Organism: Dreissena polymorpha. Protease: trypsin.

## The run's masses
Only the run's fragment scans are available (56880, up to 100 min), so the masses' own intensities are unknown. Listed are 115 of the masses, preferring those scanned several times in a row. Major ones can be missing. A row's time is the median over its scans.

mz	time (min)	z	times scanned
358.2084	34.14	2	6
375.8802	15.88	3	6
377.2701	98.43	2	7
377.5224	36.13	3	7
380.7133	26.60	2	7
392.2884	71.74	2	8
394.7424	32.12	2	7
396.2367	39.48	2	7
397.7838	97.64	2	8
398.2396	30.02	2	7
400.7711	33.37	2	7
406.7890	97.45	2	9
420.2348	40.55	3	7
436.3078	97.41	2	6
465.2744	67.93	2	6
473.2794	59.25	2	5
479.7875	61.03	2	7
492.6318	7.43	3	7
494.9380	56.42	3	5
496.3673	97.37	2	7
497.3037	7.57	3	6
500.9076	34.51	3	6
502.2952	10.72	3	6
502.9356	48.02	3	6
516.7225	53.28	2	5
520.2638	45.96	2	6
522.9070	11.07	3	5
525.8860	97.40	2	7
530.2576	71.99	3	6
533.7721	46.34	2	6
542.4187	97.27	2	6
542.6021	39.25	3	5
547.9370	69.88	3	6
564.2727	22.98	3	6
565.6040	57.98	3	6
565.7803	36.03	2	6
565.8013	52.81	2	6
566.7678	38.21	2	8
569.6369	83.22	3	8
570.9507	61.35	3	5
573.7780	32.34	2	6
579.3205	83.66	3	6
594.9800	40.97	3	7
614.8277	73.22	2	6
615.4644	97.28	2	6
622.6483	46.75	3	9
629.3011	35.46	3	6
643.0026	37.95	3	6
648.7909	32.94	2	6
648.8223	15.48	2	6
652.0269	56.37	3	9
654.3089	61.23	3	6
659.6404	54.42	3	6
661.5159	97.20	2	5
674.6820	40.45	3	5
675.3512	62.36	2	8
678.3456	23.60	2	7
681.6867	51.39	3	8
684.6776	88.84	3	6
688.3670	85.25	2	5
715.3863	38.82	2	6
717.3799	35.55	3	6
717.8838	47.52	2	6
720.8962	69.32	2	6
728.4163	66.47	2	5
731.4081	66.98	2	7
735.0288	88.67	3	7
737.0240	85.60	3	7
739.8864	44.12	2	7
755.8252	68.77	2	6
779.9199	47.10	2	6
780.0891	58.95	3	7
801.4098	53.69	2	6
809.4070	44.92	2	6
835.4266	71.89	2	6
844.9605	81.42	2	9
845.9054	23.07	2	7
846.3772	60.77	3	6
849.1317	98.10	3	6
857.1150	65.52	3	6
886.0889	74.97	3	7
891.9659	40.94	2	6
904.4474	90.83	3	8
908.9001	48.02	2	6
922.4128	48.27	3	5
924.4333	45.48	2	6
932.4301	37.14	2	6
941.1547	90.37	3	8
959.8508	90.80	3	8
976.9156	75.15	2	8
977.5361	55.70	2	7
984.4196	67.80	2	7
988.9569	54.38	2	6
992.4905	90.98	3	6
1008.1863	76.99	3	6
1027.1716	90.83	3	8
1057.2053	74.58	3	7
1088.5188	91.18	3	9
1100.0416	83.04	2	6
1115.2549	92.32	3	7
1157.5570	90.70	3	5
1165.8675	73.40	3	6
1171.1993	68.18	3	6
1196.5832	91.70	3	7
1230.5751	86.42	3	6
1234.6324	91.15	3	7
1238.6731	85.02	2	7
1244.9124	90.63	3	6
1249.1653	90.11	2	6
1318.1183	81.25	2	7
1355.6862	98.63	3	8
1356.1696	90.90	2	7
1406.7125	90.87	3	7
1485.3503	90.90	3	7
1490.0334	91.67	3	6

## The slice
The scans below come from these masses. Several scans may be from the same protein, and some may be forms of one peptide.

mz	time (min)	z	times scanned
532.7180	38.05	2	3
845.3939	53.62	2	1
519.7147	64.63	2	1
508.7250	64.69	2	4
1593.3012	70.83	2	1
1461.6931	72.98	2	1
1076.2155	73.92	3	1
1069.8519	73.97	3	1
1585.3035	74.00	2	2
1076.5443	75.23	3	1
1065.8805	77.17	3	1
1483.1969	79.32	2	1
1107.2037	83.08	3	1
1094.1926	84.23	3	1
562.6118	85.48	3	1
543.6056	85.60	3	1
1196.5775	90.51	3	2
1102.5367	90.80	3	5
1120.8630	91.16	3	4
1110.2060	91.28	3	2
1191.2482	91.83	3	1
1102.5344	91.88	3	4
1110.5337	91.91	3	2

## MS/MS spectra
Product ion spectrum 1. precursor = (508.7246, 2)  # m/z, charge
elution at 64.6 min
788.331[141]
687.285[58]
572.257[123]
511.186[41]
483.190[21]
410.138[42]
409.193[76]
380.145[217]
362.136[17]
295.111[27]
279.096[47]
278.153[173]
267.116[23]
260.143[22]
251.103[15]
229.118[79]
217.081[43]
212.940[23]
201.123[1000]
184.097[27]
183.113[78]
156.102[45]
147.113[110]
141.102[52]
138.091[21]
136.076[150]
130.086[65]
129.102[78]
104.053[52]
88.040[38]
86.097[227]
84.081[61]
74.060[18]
Potential peptides:
- DLTDYMMK: firm
Annotated peaks:
74.06	T immonium
84.08	K-NH3 immonium
86.10	L/I immonium
88.04	a1
104.05	M immonium
129.10	y1-H2O
130.09	y1-NH3
136.08	Y immonium
147.11	y1
201.12	a2
217.08	internal TD
229.12	b2
251.10	internal DY-CO
260.14	y2-H2O
267.12	internal YM-CO
278.15	y2
279.10	internal DY
295.11	internal YM
362.14	internal TDY-H2O
380.15	internal TDY
409.19	y3
410.14	internal DYM
511.19	internal TDYM
572.26	y4
687.29	y5
788.33	y6

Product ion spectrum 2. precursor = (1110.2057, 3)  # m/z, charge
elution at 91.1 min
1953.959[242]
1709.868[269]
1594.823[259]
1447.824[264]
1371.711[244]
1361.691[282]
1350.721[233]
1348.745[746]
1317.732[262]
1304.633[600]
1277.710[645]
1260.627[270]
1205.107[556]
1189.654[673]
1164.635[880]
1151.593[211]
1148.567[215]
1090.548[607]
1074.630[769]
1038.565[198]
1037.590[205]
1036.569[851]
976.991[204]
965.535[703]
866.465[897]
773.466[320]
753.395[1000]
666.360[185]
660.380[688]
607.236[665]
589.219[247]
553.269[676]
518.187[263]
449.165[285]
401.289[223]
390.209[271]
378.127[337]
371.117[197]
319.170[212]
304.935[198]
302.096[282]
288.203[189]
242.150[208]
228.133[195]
Potential peptides:
- MTQIM(ox)FETFNC(cam)PAMYVAIQAVLSLYASGR: tentative
- MTQIMFETFNC(cam)PAM(ox)YVAIQAVLSLYASGR: speculative
- M(ox)TQIMFETFNC(cam)PAMYVAIQAVLSLYASGR: speculative
Same sequence; the site is what is uncertain.
Annotated peaks for the leading candidate:
242.15	internal QI
319.17	y3
390.21	y4
553.27	y5
666.36	y6
753.40	y7
866.47	y8
965.54	y9
1036.57	y10
1164.64	y11
1277.71	y12
1348.75	y13
1447.82	y14
Another precursor seems to contribute: SAFDDAIAELDNLNEDNYKDSTLIMQLLR/3 at m/z 1109.87, with y2 288.20, b6 607.24, y5 660.38, y6 773.47, y9 1074.63, y10 1189.65, y14 1709.87

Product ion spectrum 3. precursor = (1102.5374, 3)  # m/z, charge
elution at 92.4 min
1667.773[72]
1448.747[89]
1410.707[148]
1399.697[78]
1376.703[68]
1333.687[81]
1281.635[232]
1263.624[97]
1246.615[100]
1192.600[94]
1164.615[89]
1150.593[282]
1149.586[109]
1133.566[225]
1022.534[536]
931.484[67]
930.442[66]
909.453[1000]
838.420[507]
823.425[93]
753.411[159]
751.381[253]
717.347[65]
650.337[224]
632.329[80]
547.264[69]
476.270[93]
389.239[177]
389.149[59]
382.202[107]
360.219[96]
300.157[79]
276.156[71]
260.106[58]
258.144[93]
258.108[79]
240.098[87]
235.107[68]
Potential peptides:
- DIK(carb)EKLC(cam)YVALDFEQEMQIASTSSSLEK: tentative
- DIKEK(carb)LC(cam)YVALDFEQEMQIASTSSSLEK: speculative
Same sequence; the site is what is uncertain.
Annotated peaks for the leading candidate:
240.10	internal EQ-H2O
258.11	internal EQ
258.14	y2-H2O
260.11	internal MQ
276.16	y2
300.16	internal ALD
382.20	b3-H2O
389.15	internal QEM
389.24	y3
476.27	y4
547.26	b8++
632.33	b10++
650.34	y6
751.38	y7
753.41	b6-NH3
838.42	y8
909.45	y9
1022.53	y10
1133.57	y11-NH3
1150.59	y11
1192.60	b9
1246.62	b10-NH3
1263.62	b10
1281.64	y12
1376.70	b11
1667.77	y15

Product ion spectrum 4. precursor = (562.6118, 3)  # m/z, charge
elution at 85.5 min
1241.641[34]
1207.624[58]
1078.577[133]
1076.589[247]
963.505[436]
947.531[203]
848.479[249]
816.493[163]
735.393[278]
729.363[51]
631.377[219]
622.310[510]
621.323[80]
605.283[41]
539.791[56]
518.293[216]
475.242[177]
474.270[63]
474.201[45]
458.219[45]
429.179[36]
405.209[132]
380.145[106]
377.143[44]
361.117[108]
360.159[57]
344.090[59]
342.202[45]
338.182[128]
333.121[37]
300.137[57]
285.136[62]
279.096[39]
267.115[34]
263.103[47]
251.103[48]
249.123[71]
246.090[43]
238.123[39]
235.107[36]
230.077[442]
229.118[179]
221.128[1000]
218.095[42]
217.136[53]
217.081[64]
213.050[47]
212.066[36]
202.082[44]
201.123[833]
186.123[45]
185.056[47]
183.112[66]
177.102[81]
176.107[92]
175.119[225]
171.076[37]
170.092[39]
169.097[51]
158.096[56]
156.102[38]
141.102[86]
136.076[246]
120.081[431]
Against scan 1, this peptide measures about 669.38 Da heavier. The peaks in common include that scan's b2. Moved by the same mass: scan 1's y1 to 816.49 (y6 here), y2 to 947.53 (y7 here), y3 to 1078.58 (y8 here), y4 to 1241.64 (y9 here).
Potential peptides:
- DLTDYMMK(cam)ILTER: good
Annotated peaks:
136.08	Y immonium
175.12	y1
201.12	a2
229.12	b2
380.15	internal TDY
405.21	y3
474.27	y7++
518.29	y4
539.79	y8++
621.32	y9++
631.38	y5
729.36	y11++
816.49	y6
947.53	y7
1078.58	y8
1241.64	y9

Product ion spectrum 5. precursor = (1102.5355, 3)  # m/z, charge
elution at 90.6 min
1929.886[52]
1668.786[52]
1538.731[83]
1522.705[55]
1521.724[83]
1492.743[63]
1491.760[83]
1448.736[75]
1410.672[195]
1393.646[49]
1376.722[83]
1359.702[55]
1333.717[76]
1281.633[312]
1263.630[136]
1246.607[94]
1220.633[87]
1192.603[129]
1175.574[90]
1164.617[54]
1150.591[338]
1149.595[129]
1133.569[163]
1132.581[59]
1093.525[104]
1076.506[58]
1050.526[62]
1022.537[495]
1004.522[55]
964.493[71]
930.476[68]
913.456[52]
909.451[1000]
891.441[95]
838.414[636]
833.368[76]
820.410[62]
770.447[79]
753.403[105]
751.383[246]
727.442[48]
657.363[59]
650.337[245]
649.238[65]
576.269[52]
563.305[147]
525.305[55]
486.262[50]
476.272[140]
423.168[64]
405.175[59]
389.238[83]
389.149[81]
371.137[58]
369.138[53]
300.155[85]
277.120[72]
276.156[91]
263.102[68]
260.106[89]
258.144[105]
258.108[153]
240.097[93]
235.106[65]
Potential peptides:
- DIKEK(carb)LC(cam)YVALDFEQEMQIASTSSSLEK: fair
- DIK(carb)EKLC(cam)YVALDFEQEMQIASTSSSLEK: speculative
Same sequence; the site is what is uncertain.
Annotated peaks for the leading candidate:
235.11	internal DF-CO
240.10	internal EQ-H2O
258.11	internal EQ
258.14	y2-H2O
260.11	internal MQ
263.10	internal DF
276.16	y2
277.12	internal FE
300.16	internal ALD
371.14	internal QEM-H2O
389.15	internal QEM
389.24	y3
405.18	internal FEQ
423.17	internal C(cam)YV
476.27	y4
486.26	b4
563.31	y5
650.34	y6
657.36	b5
751.38	y7
753.40	b6-NH3
770.45	b6
820.41	y8-H2O
838.41	y8
891.44	y9-H2O
909.45	y9
913.46	b7-NH3
930.48	b7
1004.52	y10-H2O
1022.54	y10
1076.51	b8-NH3
1093.53	b8
1132.58	y11-H2O
1133.57	y11-NH3
1150.59	y11
1175.57	b9-NH3
1192.60	b9
1246.61	b10-NH3
1263.63	b10
1281.63	y12
1359.70	b11-NH3
1376.72	b11
1393.65	y13-NH3
1410.67	y13
1491.76	b12
1521.72	y14-NH3
1538.73	y14
1929.89	y17

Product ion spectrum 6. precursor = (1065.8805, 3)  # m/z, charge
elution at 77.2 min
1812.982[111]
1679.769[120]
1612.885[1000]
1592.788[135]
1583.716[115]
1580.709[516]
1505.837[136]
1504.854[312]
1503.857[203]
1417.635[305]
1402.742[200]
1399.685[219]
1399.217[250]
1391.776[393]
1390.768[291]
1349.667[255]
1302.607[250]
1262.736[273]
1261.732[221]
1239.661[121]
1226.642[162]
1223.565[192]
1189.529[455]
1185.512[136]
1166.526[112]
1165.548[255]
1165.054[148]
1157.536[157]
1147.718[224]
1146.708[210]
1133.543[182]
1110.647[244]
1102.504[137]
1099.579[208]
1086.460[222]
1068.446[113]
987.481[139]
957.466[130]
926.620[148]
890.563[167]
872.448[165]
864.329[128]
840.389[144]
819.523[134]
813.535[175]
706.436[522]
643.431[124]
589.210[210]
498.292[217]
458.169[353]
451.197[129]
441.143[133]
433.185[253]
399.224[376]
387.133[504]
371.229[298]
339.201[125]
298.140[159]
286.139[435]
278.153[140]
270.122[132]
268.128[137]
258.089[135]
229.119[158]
Potential peptides:
- (+26)-TTGIVMDSGDGVSHTVPIYEGYALPHAILR: speculative
Annotated peaks:
229.12	b2
268.13	b3-H2O
286.14	b3
371.23	a4
399.22	b4
498.29	b5
706.44	y6
819.52	y7
890.56	y8
1110.65	y10
1226.64	y23++
1239.66	y11
1349.67	y25++
1399.22	y26++
1402.74	y12
1583.72	b16
1612.89	y14
1812.98	y16

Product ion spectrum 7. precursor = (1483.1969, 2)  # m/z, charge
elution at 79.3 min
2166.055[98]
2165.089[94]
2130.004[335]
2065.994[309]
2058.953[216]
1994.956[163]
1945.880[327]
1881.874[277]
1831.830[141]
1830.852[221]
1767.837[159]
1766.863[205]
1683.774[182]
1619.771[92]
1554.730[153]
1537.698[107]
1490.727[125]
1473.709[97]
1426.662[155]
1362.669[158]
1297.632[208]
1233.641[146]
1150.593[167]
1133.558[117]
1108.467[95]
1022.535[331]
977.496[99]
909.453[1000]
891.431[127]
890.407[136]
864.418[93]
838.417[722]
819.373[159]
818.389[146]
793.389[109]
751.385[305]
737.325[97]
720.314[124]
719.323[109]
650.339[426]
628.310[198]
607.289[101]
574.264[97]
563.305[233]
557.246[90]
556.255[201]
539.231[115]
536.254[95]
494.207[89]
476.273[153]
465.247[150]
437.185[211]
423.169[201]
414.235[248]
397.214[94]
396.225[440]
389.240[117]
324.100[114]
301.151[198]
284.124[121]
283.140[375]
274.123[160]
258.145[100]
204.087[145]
Potential peptides:
- EK(carb)LC(cam)YVALDFEQEM(ox)QIASTSSSLEK: good
Annotated peaks:
258.15	y2-H2O
274.12	internal LC(cam)
283.14	b2-H2O
284.12	b2-NH3
301.15	b2
324.10	internal C(cam)Y
389.24	y3
396.23	b3-H2O
397.21	b3-NH3
414.24	b3
423.17	internal C(cam)YV
437.19	internal LC(cam)Y
476.27	y4
494.21	internal C(cam)YVA
536.25	internal LC(cam)YV
556.26	b4-H2O
557.25	b4-NH3
563.31	y5
574.26	b4
650.34	y6
719.32	b5-H2O
737.33	b5
751.39	y7
818.39	b6-H2O
819.37	b6-NH3
838.42	y8
890.41	b7-NH3
891.43	y9-H2O
909.45	y9
1022.54	y10
1133.56	y11-NH3
1150.59	y11
1233.64	y12-CH4SO
1297.63	y12
1362.67	y13-CH4SO
1426.66	y13
1490.73	y14-CH4SO
1537.70	y14-NH3
1554.73	y14
1619.77	y15-CH4SO
1683.77	y15
1830.85	y16
1881.87	y17-CH4SO
1945.88	y17
1994.96	y18-CH4SO
2058.95	y18
2065.99	y19-CH4SO
2130.00	y19

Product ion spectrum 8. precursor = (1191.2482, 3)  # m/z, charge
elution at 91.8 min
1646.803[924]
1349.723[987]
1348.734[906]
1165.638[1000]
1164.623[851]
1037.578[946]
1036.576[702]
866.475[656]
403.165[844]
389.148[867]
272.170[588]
Potential peptides:
- EKMTQIMFETFNC(cam)PAMYVAIQ(deam)AVLSLYASGR selected as M+1: speculative
- EKMTQIMFETFNC(cam)PAMYVAIQAVLSLYASGR selected as M+2: speculative
- EKMTQIMFETFN(deam)C(cam)PAMYVAIQAVLSLYASGR selected as M+1: speculative
Either deamidation, or the instrument picked a heavier isotope.
Annotated peaks for the leading candidate:
866.48	y8
1036.58	y10
1037.58	y10 13C
1165.64	y11
1349.72	y13

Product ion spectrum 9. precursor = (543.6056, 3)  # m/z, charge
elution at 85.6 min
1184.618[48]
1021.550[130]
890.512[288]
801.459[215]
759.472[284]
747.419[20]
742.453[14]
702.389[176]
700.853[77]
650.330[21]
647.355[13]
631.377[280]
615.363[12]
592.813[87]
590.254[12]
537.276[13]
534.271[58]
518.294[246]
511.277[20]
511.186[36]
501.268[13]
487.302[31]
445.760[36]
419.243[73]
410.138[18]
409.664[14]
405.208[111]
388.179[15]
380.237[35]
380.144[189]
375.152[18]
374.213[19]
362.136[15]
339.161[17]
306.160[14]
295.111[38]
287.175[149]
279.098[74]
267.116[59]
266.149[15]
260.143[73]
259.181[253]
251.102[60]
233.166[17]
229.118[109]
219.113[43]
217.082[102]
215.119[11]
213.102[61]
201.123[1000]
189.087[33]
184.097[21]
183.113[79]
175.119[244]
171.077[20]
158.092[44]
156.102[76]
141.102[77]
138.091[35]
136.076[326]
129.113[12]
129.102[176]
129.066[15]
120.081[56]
Against scan 4, this peptide measures about 57.02 Da lighter. The peaks in common include that scan's b2, y1, y3, y4 and y5. Moved by the same mass, divided by the ion's charge: that scan's y6 to 759.47, y7 to 890.51, y7++ to 445.76, y8 to 1021.55, y8++ to 511.28.
Potential peptides:
- DLTDYMMKILTER: firm
Annotated peaks:
129.11	R immonium
136.08	Y immonium
158.09	y1-NH3
175.12	y1
189.09	internal TD-CO
201.12	a2
217.08	internal TD
229.12	b2
251.10	internal DY-CO
260.14	internal MK
267.12	internal YM-CO
279.10	internal DY
295.11	internal YM
362.14	internal TDY-H2O
380.14	internal TDY
380.24	y6++
388.18	y3-NH3
405.21	y3
410.14	internal DYM
445.76	y7++
501.27	y4-NH3
511.19	internal TDYM
511.28	y8++
518.29	y4
592.81	y9++
631.38	y5
650.33	y10++
700.85	y11++
742.45	y6-NH3
759.47	y6
890.51	y7
1021.55	y8
1184.62	y9

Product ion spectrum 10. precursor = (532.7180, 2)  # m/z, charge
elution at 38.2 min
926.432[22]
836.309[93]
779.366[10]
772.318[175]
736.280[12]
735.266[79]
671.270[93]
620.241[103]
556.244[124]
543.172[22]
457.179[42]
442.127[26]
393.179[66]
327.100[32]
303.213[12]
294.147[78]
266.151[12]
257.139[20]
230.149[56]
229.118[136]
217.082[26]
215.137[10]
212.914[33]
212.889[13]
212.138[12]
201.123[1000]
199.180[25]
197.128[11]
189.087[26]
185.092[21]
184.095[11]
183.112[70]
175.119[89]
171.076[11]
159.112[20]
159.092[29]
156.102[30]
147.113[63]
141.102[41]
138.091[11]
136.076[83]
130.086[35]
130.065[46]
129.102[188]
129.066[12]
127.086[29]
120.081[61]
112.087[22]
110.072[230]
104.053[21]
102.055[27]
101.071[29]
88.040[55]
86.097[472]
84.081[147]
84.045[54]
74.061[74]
Relative to scan 1, this peptide measures about 47.99 Da heavier. The peaks in common include scan 1's b2 and y1. Moved by the same mass: that scan's y3 to 457.18, y4 to 620.24, y5 to 735.27, y6 to 836.31.
Potential peptides:
- DLTDYM(diox)M(ox)K: good
Annotated peaks:
74.06	T immonium
84.08	K-NH3 immonium
86.10	L/I immonium
88.04	a1
104.05	M immonium
129.10	y1-H2O
130.09	y1-NH3
136.08	Y immonium
147.11	y1
189.09	internal TD-CO
197.13	internal LT-H2O
201.12	a2
215.14	internal LT
217.08	internal TD
229.12	b2
230.15	y2-CH4SO
294.15	y2
327.10	internal YM(diox)
393.18	y3-CH4SO
442.13	internal DYM(diox)
457.18	y3
543.17	internal TDYM(diox)
556.24	y4-CH4SO
620.24	y4
671.27	y5-CH4SO
735.27	y5
772.32	y6-CH4SO
836.31	y6

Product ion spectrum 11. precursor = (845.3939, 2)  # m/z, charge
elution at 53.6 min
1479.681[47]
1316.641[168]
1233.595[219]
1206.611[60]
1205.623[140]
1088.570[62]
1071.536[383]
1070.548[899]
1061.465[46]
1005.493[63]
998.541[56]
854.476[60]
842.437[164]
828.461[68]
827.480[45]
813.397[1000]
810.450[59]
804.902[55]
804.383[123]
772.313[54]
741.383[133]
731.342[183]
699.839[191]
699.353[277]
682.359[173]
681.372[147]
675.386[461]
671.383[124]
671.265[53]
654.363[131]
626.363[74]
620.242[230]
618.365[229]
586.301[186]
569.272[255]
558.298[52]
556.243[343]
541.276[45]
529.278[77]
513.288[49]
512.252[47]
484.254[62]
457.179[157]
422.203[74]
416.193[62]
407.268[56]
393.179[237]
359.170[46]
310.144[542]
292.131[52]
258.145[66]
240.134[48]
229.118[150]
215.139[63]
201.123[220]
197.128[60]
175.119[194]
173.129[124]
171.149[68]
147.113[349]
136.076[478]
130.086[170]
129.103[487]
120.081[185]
Relative to scan 10, this peptide measures about 625.35 Da heavier. The peaks in common include that scan's y1, y3 and y4. Shifted by that mass: scan 10's b2 to 854.48 (b8 here).
Potential peptides:
- LDLAGRDLTDYM(ox)M(diox)K: good
Annotated peaks:
129.10	y1-H2O
130.09	y1-NH3
136.08	Y immonium
147.11	y1
201.12	a2
229.12	b2
292.13	y2-H2O
310.14	y2
393.18	y3-CH4SO
457.18	y3
556.24	y4-CH4SO
620.24	y4
626.36	b6
731.34	y12++
741.38	b7
772.31	y6-CH4SO
813.40	p-CH4SO++
854.48	b8
1070.55	b10
1316.64	b12-CH4SO
1479.68	b13-CH4SO

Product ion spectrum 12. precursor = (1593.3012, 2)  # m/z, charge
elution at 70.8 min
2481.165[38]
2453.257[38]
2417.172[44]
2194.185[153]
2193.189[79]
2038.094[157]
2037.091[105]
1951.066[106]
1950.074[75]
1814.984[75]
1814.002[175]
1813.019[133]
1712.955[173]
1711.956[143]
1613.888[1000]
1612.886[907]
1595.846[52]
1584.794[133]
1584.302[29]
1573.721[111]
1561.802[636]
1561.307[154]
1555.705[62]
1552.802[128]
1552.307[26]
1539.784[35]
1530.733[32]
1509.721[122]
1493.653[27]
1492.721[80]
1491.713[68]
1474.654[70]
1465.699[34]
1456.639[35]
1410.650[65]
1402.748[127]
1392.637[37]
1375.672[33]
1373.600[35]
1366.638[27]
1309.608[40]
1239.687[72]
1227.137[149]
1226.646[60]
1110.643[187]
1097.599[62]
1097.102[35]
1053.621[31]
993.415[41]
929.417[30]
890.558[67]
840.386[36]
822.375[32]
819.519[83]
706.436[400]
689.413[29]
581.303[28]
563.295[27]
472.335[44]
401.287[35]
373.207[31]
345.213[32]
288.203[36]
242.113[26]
Potential peptides:
- TTGIVM(ox)DSGDGVSHTVPIYEGYALPHAILR: firm
Annotated peaks:
242.11	b3-H2O
288.20	y2
345.21	a4
373.21	b4
401.29	y3
689.41	y6-NH3
706.44	y6
819.52	y7
890.56	y8
929.42	b10-CH4SO
993.42	b10
1053.62	y9
1097.10	y20++
1097.60	y20++ 13C
1110.64	y10
1226.65	y23++
1227.14	y23++ 13C
1239.69	y11
1309.61	b14-CH4SO
1373.60	b14
1402.75	y12
1410.65	b15-CH4SO
1456.64	b15-H2O
1474.65	b15
1509.72	b16-CH4SO
1555.71	b16-H2O
1561.31	p-CH4SO++
1573.72	b16
1584.30	p-H2O++
1584.79	p-NH3++
1595.85	y14-NH3
1612.89	y14
1613.89	y14 13C
1711.96	y15
1712.96	y15 13C
1950.07	y17
1951.07	y17 13C
2037.09	y18
2038.09	y18 13C
2193.19	y20
2194.19	y20 13C

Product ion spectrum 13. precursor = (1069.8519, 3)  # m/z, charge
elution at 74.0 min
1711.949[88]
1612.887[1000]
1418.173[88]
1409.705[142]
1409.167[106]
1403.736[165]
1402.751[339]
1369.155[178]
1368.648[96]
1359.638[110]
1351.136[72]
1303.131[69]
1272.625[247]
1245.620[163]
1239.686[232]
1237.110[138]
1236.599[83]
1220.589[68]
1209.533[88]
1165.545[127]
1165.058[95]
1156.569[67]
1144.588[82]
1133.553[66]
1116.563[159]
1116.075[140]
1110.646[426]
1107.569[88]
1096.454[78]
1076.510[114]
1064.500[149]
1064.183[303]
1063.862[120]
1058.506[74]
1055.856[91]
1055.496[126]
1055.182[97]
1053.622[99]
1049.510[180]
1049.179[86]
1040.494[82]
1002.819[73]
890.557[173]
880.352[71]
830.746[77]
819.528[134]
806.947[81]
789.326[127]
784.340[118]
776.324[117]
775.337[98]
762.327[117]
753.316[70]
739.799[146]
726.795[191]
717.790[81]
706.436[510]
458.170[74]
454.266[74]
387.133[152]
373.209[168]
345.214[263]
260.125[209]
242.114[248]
Potential peptides:
- TTGIVMDSGDGVSHTVPIYEGYALPHAILR with a calcium ion in place of two protons (+37.947 Da) (unlocalised): tentative
Annotated peaks:
242.11	b3-H2O
260.13	b3
345.21	a4
373.21	b4
454.27	b5-H2O
706.44	y6
739.80	b15-H2O++
789.33	b16-H2O++
806.95	y14++
819.53	y7
890.56	y8
1053.62	y9
1063.86	p-H2O+++
1064.18	p-NH3+++
1110.65	y10
1236.60	y23-H2O++
1237.11	y23-NH3++
1239.69	y11
1245.62	y23++
1303.13	y24++
1368.65	y25++
1369.16	y25++ 13C
1402.75	y12
1409.17	y26-H2O++
1418.17	y26++
1612.89	y14
1711.95	y15

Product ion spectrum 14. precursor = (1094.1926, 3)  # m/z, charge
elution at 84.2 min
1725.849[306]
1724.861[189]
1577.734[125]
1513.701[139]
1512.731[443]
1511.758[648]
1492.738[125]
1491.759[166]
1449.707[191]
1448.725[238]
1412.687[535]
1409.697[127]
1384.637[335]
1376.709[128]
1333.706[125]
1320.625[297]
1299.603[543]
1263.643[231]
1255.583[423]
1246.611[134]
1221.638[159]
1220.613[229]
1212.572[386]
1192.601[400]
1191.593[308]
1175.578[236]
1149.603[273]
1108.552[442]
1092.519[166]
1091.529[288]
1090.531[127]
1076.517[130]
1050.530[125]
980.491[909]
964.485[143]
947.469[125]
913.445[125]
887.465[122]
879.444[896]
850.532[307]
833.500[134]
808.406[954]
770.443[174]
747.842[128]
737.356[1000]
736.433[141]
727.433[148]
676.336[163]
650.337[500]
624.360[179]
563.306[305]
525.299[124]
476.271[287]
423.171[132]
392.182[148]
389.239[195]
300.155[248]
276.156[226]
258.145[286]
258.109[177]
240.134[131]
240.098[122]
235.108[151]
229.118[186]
Potential peptides:
- DIKEKLC(cam)YVALDFEQEM(ox)Q(deam)IASTSSSLEK selected as M+1: speculative
- DIKEKLC(cam)YVALDFEQ(deam)EM(ox)QIASTSSSLEK selected as M+1: speculative
- DIKEKLC(cam)YVALDFEQEM(ox)QIASTSSSLEK selected as M+2: speculative
Either deamidation, or the instrument picked a heavier isotope.
Annotated peaks for the leading candidate:
229.12	b2
258.15	y2-H2O
276.16	y2
300.16	internal ALD
389.24	y3
423.17	internal C(cam)YV
476.27	y4
563.31	y5
650.34	y6
727.43	b6
887.47	b7
1050.53	b8
1149.60	b9
1212.57	b20-H2O++
1333.71	b11
1448.73	b12
1724.86	b14

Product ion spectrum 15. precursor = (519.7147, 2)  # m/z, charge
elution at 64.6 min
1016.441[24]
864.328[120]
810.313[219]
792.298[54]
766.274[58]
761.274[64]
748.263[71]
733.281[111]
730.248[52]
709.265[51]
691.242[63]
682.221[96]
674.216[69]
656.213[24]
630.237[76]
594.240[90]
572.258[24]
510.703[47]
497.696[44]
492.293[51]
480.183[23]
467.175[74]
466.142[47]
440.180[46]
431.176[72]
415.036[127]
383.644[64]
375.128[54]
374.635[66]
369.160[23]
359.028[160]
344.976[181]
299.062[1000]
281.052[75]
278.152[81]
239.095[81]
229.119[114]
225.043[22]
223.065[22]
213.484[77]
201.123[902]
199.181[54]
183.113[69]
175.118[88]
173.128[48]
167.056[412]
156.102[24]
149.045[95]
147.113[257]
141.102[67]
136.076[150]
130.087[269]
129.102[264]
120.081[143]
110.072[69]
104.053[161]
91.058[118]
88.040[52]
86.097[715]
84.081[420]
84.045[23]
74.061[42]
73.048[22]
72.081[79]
Relative to scan 1, this peptide measures about 21.98 Da heavier. Recurring here: that scan's b2, y1, y2 and y4. Shifted by that mass: scan 1's y5 to 709.27, y6 to 810.31.
Potential peptides:
- DLTDYMMK with a sodium ion in place of a proton (+21.982 Da); the site is not settled: good
Annotated peaks:
74.06	T immonium
84.08	K-NH3 immonium
86.10	L/I immonium
88.04	a1
104.05	M immonium
129.10	y1-H2O
130.09	y1-NH3
136.08	Y immonium
147.11	y1
201.12	a2
229.12	b2
278.15	y2
467.18	b4
572.26	y4
630.24	b5
709.27	y5
733.28	a6
761.27	b6
792.30	y6-H2O
810.31	y6

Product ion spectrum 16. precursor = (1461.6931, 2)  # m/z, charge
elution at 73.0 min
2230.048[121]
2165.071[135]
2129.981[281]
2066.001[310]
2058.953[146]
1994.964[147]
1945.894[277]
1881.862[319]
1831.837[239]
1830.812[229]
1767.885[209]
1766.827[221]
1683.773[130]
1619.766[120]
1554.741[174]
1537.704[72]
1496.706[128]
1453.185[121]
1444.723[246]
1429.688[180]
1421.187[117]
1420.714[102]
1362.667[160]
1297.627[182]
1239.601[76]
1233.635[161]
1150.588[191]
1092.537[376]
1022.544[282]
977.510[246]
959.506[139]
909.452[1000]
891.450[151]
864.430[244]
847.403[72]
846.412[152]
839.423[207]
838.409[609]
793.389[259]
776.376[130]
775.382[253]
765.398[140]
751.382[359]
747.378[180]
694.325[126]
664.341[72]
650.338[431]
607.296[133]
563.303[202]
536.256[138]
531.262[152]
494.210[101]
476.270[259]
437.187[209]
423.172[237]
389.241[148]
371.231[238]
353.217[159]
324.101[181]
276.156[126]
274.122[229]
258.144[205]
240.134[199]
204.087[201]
Against scan 7, the neutral mass is about 43.01 Da lighter. The peaks in common include scan 7's y10, y11, y12, y14, y15, y17, y18 and y19. Moved by the same mass: scan 7's b2 to 258.14, b3 to 371.23, b4 to 531.26, b5 to 694.33.
Potential peptides:
- EKLC(cam)YVALDFEQEM(ox)QIASTSSSLEK: firm
Annotated peaks:
240.13	b2-H2O
258.14	b2
274.12	internal LC(cam)
276.16	y2
324.10	internal C(cam)Y
353.22	b3-H2O
371.23	b3
389.24	y3
423.17	internal C(cam)YV
437.19	internal LC(cam)Y
476.27	y4
494.21	internal C(cam)YVA
531.26	b4
536.26	internal LC(cam)YV
563.30	y5
650.34	y6
694.33	b5
751.38	y7
765.40	a6
775.38	b6-H2O
776.38	b6-NH3
793.39	b6
838.41	y8
846.41	b7-H2O
847.40	b7-NH3
864.43	b7
891.45	y9-H2O
909.45	y9
959.51	b8-H2O
977.51	b8
1022.54	y10
1092.54	b9
1150.59	y11
1233.64	y12-CH4SO
1239.60	b10
1297.63	y12
1362.67	y13-CH4SO
1429.69	p-CH4SO++
1453.19	p-NH3++
1496.71	b12
1537.70	y14-NH3
1554.74	y14
1619.77	y15-CH4SO
1683.77	y15
1830.81	y16
1881.86	y17-CH4SO
1945.89	y17
1994.96	y18-CH4SO
2058.95	y18
2066.00	y19-CH4SO
2129.98	y19
2165.07	y20-CH4SO

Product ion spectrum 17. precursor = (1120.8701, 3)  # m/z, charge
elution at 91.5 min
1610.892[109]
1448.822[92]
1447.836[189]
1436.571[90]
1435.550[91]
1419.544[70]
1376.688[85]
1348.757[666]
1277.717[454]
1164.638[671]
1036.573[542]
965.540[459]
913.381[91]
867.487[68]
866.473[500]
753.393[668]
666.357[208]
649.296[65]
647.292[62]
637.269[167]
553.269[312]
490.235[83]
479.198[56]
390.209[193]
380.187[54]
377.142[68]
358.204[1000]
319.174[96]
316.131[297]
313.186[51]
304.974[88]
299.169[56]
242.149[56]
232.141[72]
Potential peptides:
- MTQIM(diox)FETFNC(cam)PAM(ox)YVAIQAVLSLYASGR: tentative
- M(diox)TQIMFETFNC(cam)PAM(ox)YVAIQAVLSLYASGR: speculative
Same sequence; the site is what is uncertain.
Annotated peaks for the leading candidate:
232.14	y2
242.15	internal QI
313.19	internal AIQ
316.13	internal PAM(ox)
319.17	y3
390.21	y4
479.20	internal PAM(ox)Y
553.27	y5
637.27	b5
666.36	y6
753.39	y7
866.47	y8
913.38	b7
965.54	y9
1036.57	y10
1164.64	y11
1277.72	y12
1348.76	y13
1447.84	y14
1610.89	y15

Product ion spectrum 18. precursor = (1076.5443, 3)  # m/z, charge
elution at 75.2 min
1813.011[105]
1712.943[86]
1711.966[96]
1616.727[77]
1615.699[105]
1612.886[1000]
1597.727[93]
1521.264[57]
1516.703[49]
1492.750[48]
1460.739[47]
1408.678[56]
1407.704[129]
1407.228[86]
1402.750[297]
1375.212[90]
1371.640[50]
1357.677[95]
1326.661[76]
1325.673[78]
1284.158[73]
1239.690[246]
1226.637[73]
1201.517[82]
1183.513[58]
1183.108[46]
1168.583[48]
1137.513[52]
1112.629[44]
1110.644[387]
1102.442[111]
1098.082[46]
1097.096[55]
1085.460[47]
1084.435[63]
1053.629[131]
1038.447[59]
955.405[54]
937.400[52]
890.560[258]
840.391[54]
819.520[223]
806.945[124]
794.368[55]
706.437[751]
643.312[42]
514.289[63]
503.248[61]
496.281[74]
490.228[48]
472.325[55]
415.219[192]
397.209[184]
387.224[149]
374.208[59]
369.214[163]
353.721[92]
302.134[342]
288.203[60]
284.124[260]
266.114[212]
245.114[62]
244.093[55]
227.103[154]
Against scan 12, this peptide measures about 42.02 Da heavier. Shared peaks include that scan's y9, y10, y11, y12, y14, y15, y20++ and y23++. Moved by the same mass: scan 12's b4 to 415.22.
Potential peptides:
- (ac)-TTGIVM(ox)DSGDGVSHTVPIYEGYALPHAILR: good
Annotated peaks:
227.10	b2-H2O
245.11	b2
284.12	b3-H2O
288.20	y2
302.13	b3
353.72	y6++
374.21	internal PIY
387.22	a4
397.21	b4-H2O
415.22	b4
472.33	y4
496.28	b5-H2O
503.25	internal PIYE
514.29	b5
643.31	b6-H2O
706.44	y6
806.95	y14++
819.52	y7
890.56	y8
1053.63	y9
1097.10	y20++
1110.64	y10
1183.11	y22++
1226.64	y23++
1239.69	y11
1284.16	y24++
1325.67	y25-CH4SO++
1357.68	y25++
1402.75	y12
1597.73	b16-H2O
1612.89	y14
1711.97	y15
1813.01	y16

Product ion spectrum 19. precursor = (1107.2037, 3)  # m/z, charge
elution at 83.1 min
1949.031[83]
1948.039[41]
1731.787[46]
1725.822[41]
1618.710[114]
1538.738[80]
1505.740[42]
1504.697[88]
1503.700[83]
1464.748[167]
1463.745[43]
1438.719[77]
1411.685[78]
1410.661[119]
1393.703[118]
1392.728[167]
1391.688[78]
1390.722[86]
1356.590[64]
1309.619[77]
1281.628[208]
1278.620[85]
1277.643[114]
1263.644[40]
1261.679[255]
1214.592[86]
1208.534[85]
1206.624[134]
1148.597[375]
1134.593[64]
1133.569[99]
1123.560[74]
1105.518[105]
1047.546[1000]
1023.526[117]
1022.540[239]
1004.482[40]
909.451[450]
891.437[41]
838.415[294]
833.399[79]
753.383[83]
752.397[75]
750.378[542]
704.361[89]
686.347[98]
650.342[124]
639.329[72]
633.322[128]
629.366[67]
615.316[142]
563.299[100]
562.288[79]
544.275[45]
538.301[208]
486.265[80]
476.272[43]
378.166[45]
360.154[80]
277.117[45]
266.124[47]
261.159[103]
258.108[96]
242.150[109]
Potential peptides:
- DIKEK(cam)LC(cam)YVALDFEQEMQIASTSSSLEK: speculative
- DIK(cam)EKLC(cam)YVALDFEQEMQIASTSSSLEK: speculative
Same sequence; the site is what is uncertain.
Annotated peaks for the leading candidate:
476.27	y4
486.27	b4
563.30	y5
639.33	b10++
650.34	y6
753.38	b12++
838.42	y8
891.44	b14++
909.45	y9
1022.54	y10
1133.57	y11-NH3
1206.62	b9
1263.64	y12-H2O
1277.64	b10
1281.63	y12
1390.72	b11
1410.66	y13
1505.74	b12
1538.74	y14

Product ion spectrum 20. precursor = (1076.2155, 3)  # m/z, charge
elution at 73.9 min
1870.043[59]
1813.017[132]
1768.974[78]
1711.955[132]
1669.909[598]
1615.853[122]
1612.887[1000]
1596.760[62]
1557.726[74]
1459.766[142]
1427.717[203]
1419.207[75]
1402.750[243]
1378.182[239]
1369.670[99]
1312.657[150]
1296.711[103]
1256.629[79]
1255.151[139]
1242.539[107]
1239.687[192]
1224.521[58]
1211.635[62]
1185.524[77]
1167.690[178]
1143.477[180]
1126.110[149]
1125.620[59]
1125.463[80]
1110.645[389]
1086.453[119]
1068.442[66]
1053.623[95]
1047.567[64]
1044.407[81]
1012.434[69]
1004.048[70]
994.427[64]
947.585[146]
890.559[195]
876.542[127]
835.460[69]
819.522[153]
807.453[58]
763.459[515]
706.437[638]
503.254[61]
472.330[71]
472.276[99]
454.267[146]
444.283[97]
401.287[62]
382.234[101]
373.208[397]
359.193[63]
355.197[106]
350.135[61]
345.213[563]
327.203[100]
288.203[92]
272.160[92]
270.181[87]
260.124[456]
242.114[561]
Potential peptides:
- TTGIVMDSGDGVSH(cam)TVPIYEGYALPHAILR: tentative
- TTGIVMDSGDGVSHTVPIYE(cam)GYALPHAILR: speculative
Same sequence; the site is what is uncertain.
Annotated peaks for the leading candidate:
242.11	b3-H2O
260.12	b3
270.18	internal GIV
272.16	internal TGI
288.20	y2
345.21	y6-NH3++
350.14	internal YEG
355.20	b4-H2O
373.21	b4
401.29	y3
444.28	a5
454.27	b5-H2O
472.28	b5
472.33	y4
503.25	internal PIYE
706.44	y6
819.52	y7
890.56	y8
1004.05	y17++
1047.57	y18++
1053.62	y9
1110.65	y10
1125.62	y20++
1211.64	y22++
1239.69	y11
1255.15	y23++
1312.66	y24++
1369.67	y25-NH3++
1402.75	y12
1419.21	y26-NH3++
1427.72	y26++
1612.89	y14
1711.96	y15
1813.02	y16

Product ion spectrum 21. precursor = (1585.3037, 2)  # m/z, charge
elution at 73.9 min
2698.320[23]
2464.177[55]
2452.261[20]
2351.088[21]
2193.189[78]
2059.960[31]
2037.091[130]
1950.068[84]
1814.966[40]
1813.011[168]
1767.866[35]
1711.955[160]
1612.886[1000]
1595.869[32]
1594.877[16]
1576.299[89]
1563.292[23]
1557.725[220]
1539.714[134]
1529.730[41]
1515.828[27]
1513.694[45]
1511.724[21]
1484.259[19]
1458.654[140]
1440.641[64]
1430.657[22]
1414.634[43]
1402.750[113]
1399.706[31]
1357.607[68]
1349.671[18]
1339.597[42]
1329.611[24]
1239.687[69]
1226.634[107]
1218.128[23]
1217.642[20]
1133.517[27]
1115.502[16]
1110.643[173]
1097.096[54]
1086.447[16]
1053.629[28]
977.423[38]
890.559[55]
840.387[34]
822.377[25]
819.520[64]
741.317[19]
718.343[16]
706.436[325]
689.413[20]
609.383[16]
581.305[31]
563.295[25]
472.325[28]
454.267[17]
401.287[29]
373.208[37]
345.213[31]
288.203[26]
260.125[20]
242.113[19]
Relative to scan 12, the neutral mass is about 16.00 Da lighter. The peaks in common include scan 12's y12, y14, y15, y17, y18, y20, y20++ and y23++. Shifted by that mass: that scan's b10 to 977.42, b14 to 1357.61, b15 to 1458.65, b16 to 1557.73.
Potential peptides:
- TTGIVMDSGDGVSHTVPIYEGYALPHAILR: firm
Annotated peaks:
242.11	b3-H2O
260.13	b3
288.20	y2
345.21	a4
373.21	b4
401.29	y3
454.27	b5-H2O
472.33	y4
609.38	y5
689.41	y6-NH3
706.44	y6
718.34	b7
819.52	y7
890.56	y8
977.42	b10
1053.63	y9
1097.10	y20++
1110.64	y10
1115.50	b12-H2O
1133.52	b12
1217.64	y23-H2O++
1218.13	y23-NH3++
1226.63	y23++
1239.69	y11
1329.61	a14
1339.60	b14-H2O
1357.61	b14
1402.75	y12
1430.66	a15
1440.64	b15-H2O
1458.65	b15
1484.26	y28++
1515.83	y13
1529.73	a16
1539.71	b16-H2O
1557.73	b16
1576.30	p-H2O++
1594.88	y14-H2O
1595.87	y14-NH3
1612.89	y14
1711.96	y15
1767.87	b18
1813.01	y16
1950.07	y17
2037.09	y18
2059.96	b20
2193.19	y20
2351.09	b23
2452.26	y23
2464.18	b24

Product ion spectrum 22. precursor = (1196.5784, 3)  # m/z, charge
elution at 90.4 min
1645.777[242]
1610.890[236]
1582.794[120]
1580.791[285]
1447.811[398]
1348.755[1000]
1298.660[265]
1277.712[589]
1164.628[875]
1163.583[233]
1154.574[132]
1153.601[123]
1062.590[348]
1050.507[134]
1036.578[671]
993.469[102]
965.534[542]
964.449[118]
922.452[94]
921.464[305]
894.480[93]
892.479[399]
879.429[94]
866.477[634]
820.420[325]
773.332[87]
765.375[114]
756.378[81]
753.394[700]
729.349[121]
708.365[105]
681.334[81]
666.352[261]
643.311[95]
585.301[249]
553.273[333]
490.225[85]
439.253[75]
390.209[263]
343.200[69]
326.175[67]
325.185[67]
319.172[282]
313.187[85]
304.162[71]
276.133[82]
Potential peptides:
- EKM(ox)TQIMFETFNC(cam)PAMYVAIQAVLSLYASGR selected as M+2: tentative
- EKMTQIM(ox)FETFN(deam)C(cam)PAMYVAIQAVLSLYASGR selected as M+1: speculative
- EKMTQIM(ox)FETFNC(cam)PAMYVAIQAVLSLYASGR selected as M+2: speculative
- EKMTQIMFETFNC(cam)PAM(ox)YVAIQAVLSLYASGR selected as M+2: speculative
Annotated peaks for the leading candidate:
313.19	internal AIQ
319.17	y3
325.19	internal TQI-H2O
343.20	internal TQI
390.21	y4
553.27	y5
666.35	y6
729.35	b6-H2O
753.39	y7
866.48	y8
965.53	y9
1036.58	y10
1164.63	y11
1277.71	y12
1348.76	y13
1447.81	y14
1582.79	y28-NH3++
1610.89	y15

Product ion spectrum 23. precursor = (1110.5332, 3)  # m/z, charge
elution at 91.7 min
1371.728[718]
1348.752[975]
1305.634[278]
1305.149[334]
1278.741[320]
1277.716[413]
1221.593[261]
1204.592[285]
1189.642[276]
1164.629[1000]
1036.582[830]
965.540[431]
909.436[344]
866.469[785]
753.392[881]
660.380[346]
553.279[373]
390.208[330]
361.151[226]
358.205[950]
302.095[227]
Potential peptides:
- MTQIMFETFNC(cam)PAM(ox)YVAIQAVLSLYASGR selected as M+1: tentative
- MTQIM(ox)FETFNC(cam)PAMYVAIQAVLSLYASGR selected as M+1: speculative
- MTQIM(ox)FETFN(deam)C(cam)PAMYVAIQAVLSLYASGR: speculative
Annotated peaks for the leading candidate:
361.15	b3
390.21	y4
553.28	y5
753.39	y7
866.47	y8
965.54	y9
1036.58	y10
1164.63	y11
1277.72	y12
1348.75	y13

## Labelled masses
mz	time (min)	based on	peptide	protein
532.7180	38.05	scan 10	DLTDYM(diox)M(ox)K	Actin (A0A9D4QYS5)
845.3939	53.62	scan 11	LDLAGRDLTDYM(ox)M(diox)K	Actin (A0A9D4QYS5)
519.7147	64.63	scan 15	DLTDYMMK + a sodium ion in place of a proton (+21.982 Da) (site open)	Actin (A0A9D4QYS5)
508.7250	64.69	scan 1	DLTDYMMK	Actin (A0A9D4QYS5)
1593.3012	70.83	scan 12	TTGIVM(ox)DSGDGVSHTVPIYEGYALPHAILR	Actin (A0A9D4QYS5)
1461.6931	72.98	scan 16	EKLC(cam)YVALDFEQEM(ox)QIASTSSSLEK	Actin (A0A9D4QYS5)
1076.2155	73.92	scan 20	TTGIVMDSGDGVSH(cam)TVPIYEGYALPHAILR (only a guess)	Actin (A0A9D4QYS5), if the peptide is right
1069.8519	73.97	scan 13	TTGIVMDSGDGVSHTVPIYEGYALPHAILR plus a calcium ion in place of two protons (+37.947 Da), site not determined (only a guess)	Actin (A0A9D4QYS5), if the peptide is right
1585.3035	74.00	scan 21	TTGIVMDSGDGVSHTVPIYEGYALPHAILR	Actin (A0A9D4QYS5)
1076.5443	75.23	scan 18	(ac)-TTGIVM(ox)DSGDGVSHTVPIYEGYALPHAILR	Actin (A0A9D4QYS5)
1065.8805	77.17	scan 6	(+26)-TTGIVMDSGDGVSHTVPIYEGYALPHAILR (only a guess)	Actin (A0A9D4QYS5), if the peptide is right
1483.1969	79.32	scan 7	EK(carb)LC(cam)YVALDFEQEM(ox)QIASTSSSLEK	Actin (A0A9D4QYS5)
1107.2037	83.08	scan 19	DIKEK(cam)LC(cam)YVALDFEQEMQIASTSSSLEK (only a guess)	Actin (A0A9D4QYS5), if the peptide is right
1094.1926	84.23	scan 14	DIKEKLC(cam)YVALDFEQEM(ox)Q(deam)IASTSSSLEK selected as M+1 (uncertain)	Actin (A0A9D4QYS5)
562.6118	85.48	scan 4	DLTDYMMK(cam)ILTER	Actin (A0A9D4QYS5)
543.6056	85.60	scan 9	DLTDYMMKILTER	Actin (A0A9D4QYS5)
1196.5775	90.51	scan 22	EKM(ox)TQIMFETFNC(cam)PAMYVAIQAVLSLYASGR selected as M+2 (modification uncertain)	Actin (A0A9D4QYS5)
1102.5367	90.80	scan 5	DIKEK(carb)LC(cam)YVALDFEQEMQIASTSSSLEK (site uncertain)	Actin (A0A9D4QYS5)
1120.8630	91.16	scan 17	MTQIM(diox)FETFNC(cam)PAM(ox)YVAIQAVLSLYASGR (site uncertain)	Actin (A0A9D4QYS5)
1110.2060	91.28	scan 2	MTQIM(ox)FETFNC(cam)PAMYVAIQAVLSLYASGR (site uncertain)	Actin (A0A9D4QYS5)
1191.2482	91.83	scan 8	EKMTQIMFETFNC(cam)PAMYVAIQ(deam)AVLSLYASGR selected as M+1 (only a guess)	Actin (A0A9D4QYS5), if the peptide is right
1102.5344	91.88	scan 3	DIK(carb)EKLC(cam)YVALDFEQEMQIASTSSSLEK (site uncertain)	Actin (A0A9D4QYS5)
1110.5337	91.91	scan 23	MTQIMFETFNC(cam)PAM(ox)YVAIQAVLSLYASGR selected as M+1 (modification uncertain)	Actin (A0A9D4QYS5)

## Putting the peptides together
- Scans 1, 2, 3, 4, 5, 7, 9, 10, 11, 12, 14, 15, 16, 17, 18, 21, 22 and 23: 8 peptides of Actin (DPMN_090958, A0A9D4QYS5). These scans cover residues 118-197 and 212-239 of its 376 residues. Scans 6, 8, 13, 19 and 20 may belong here too.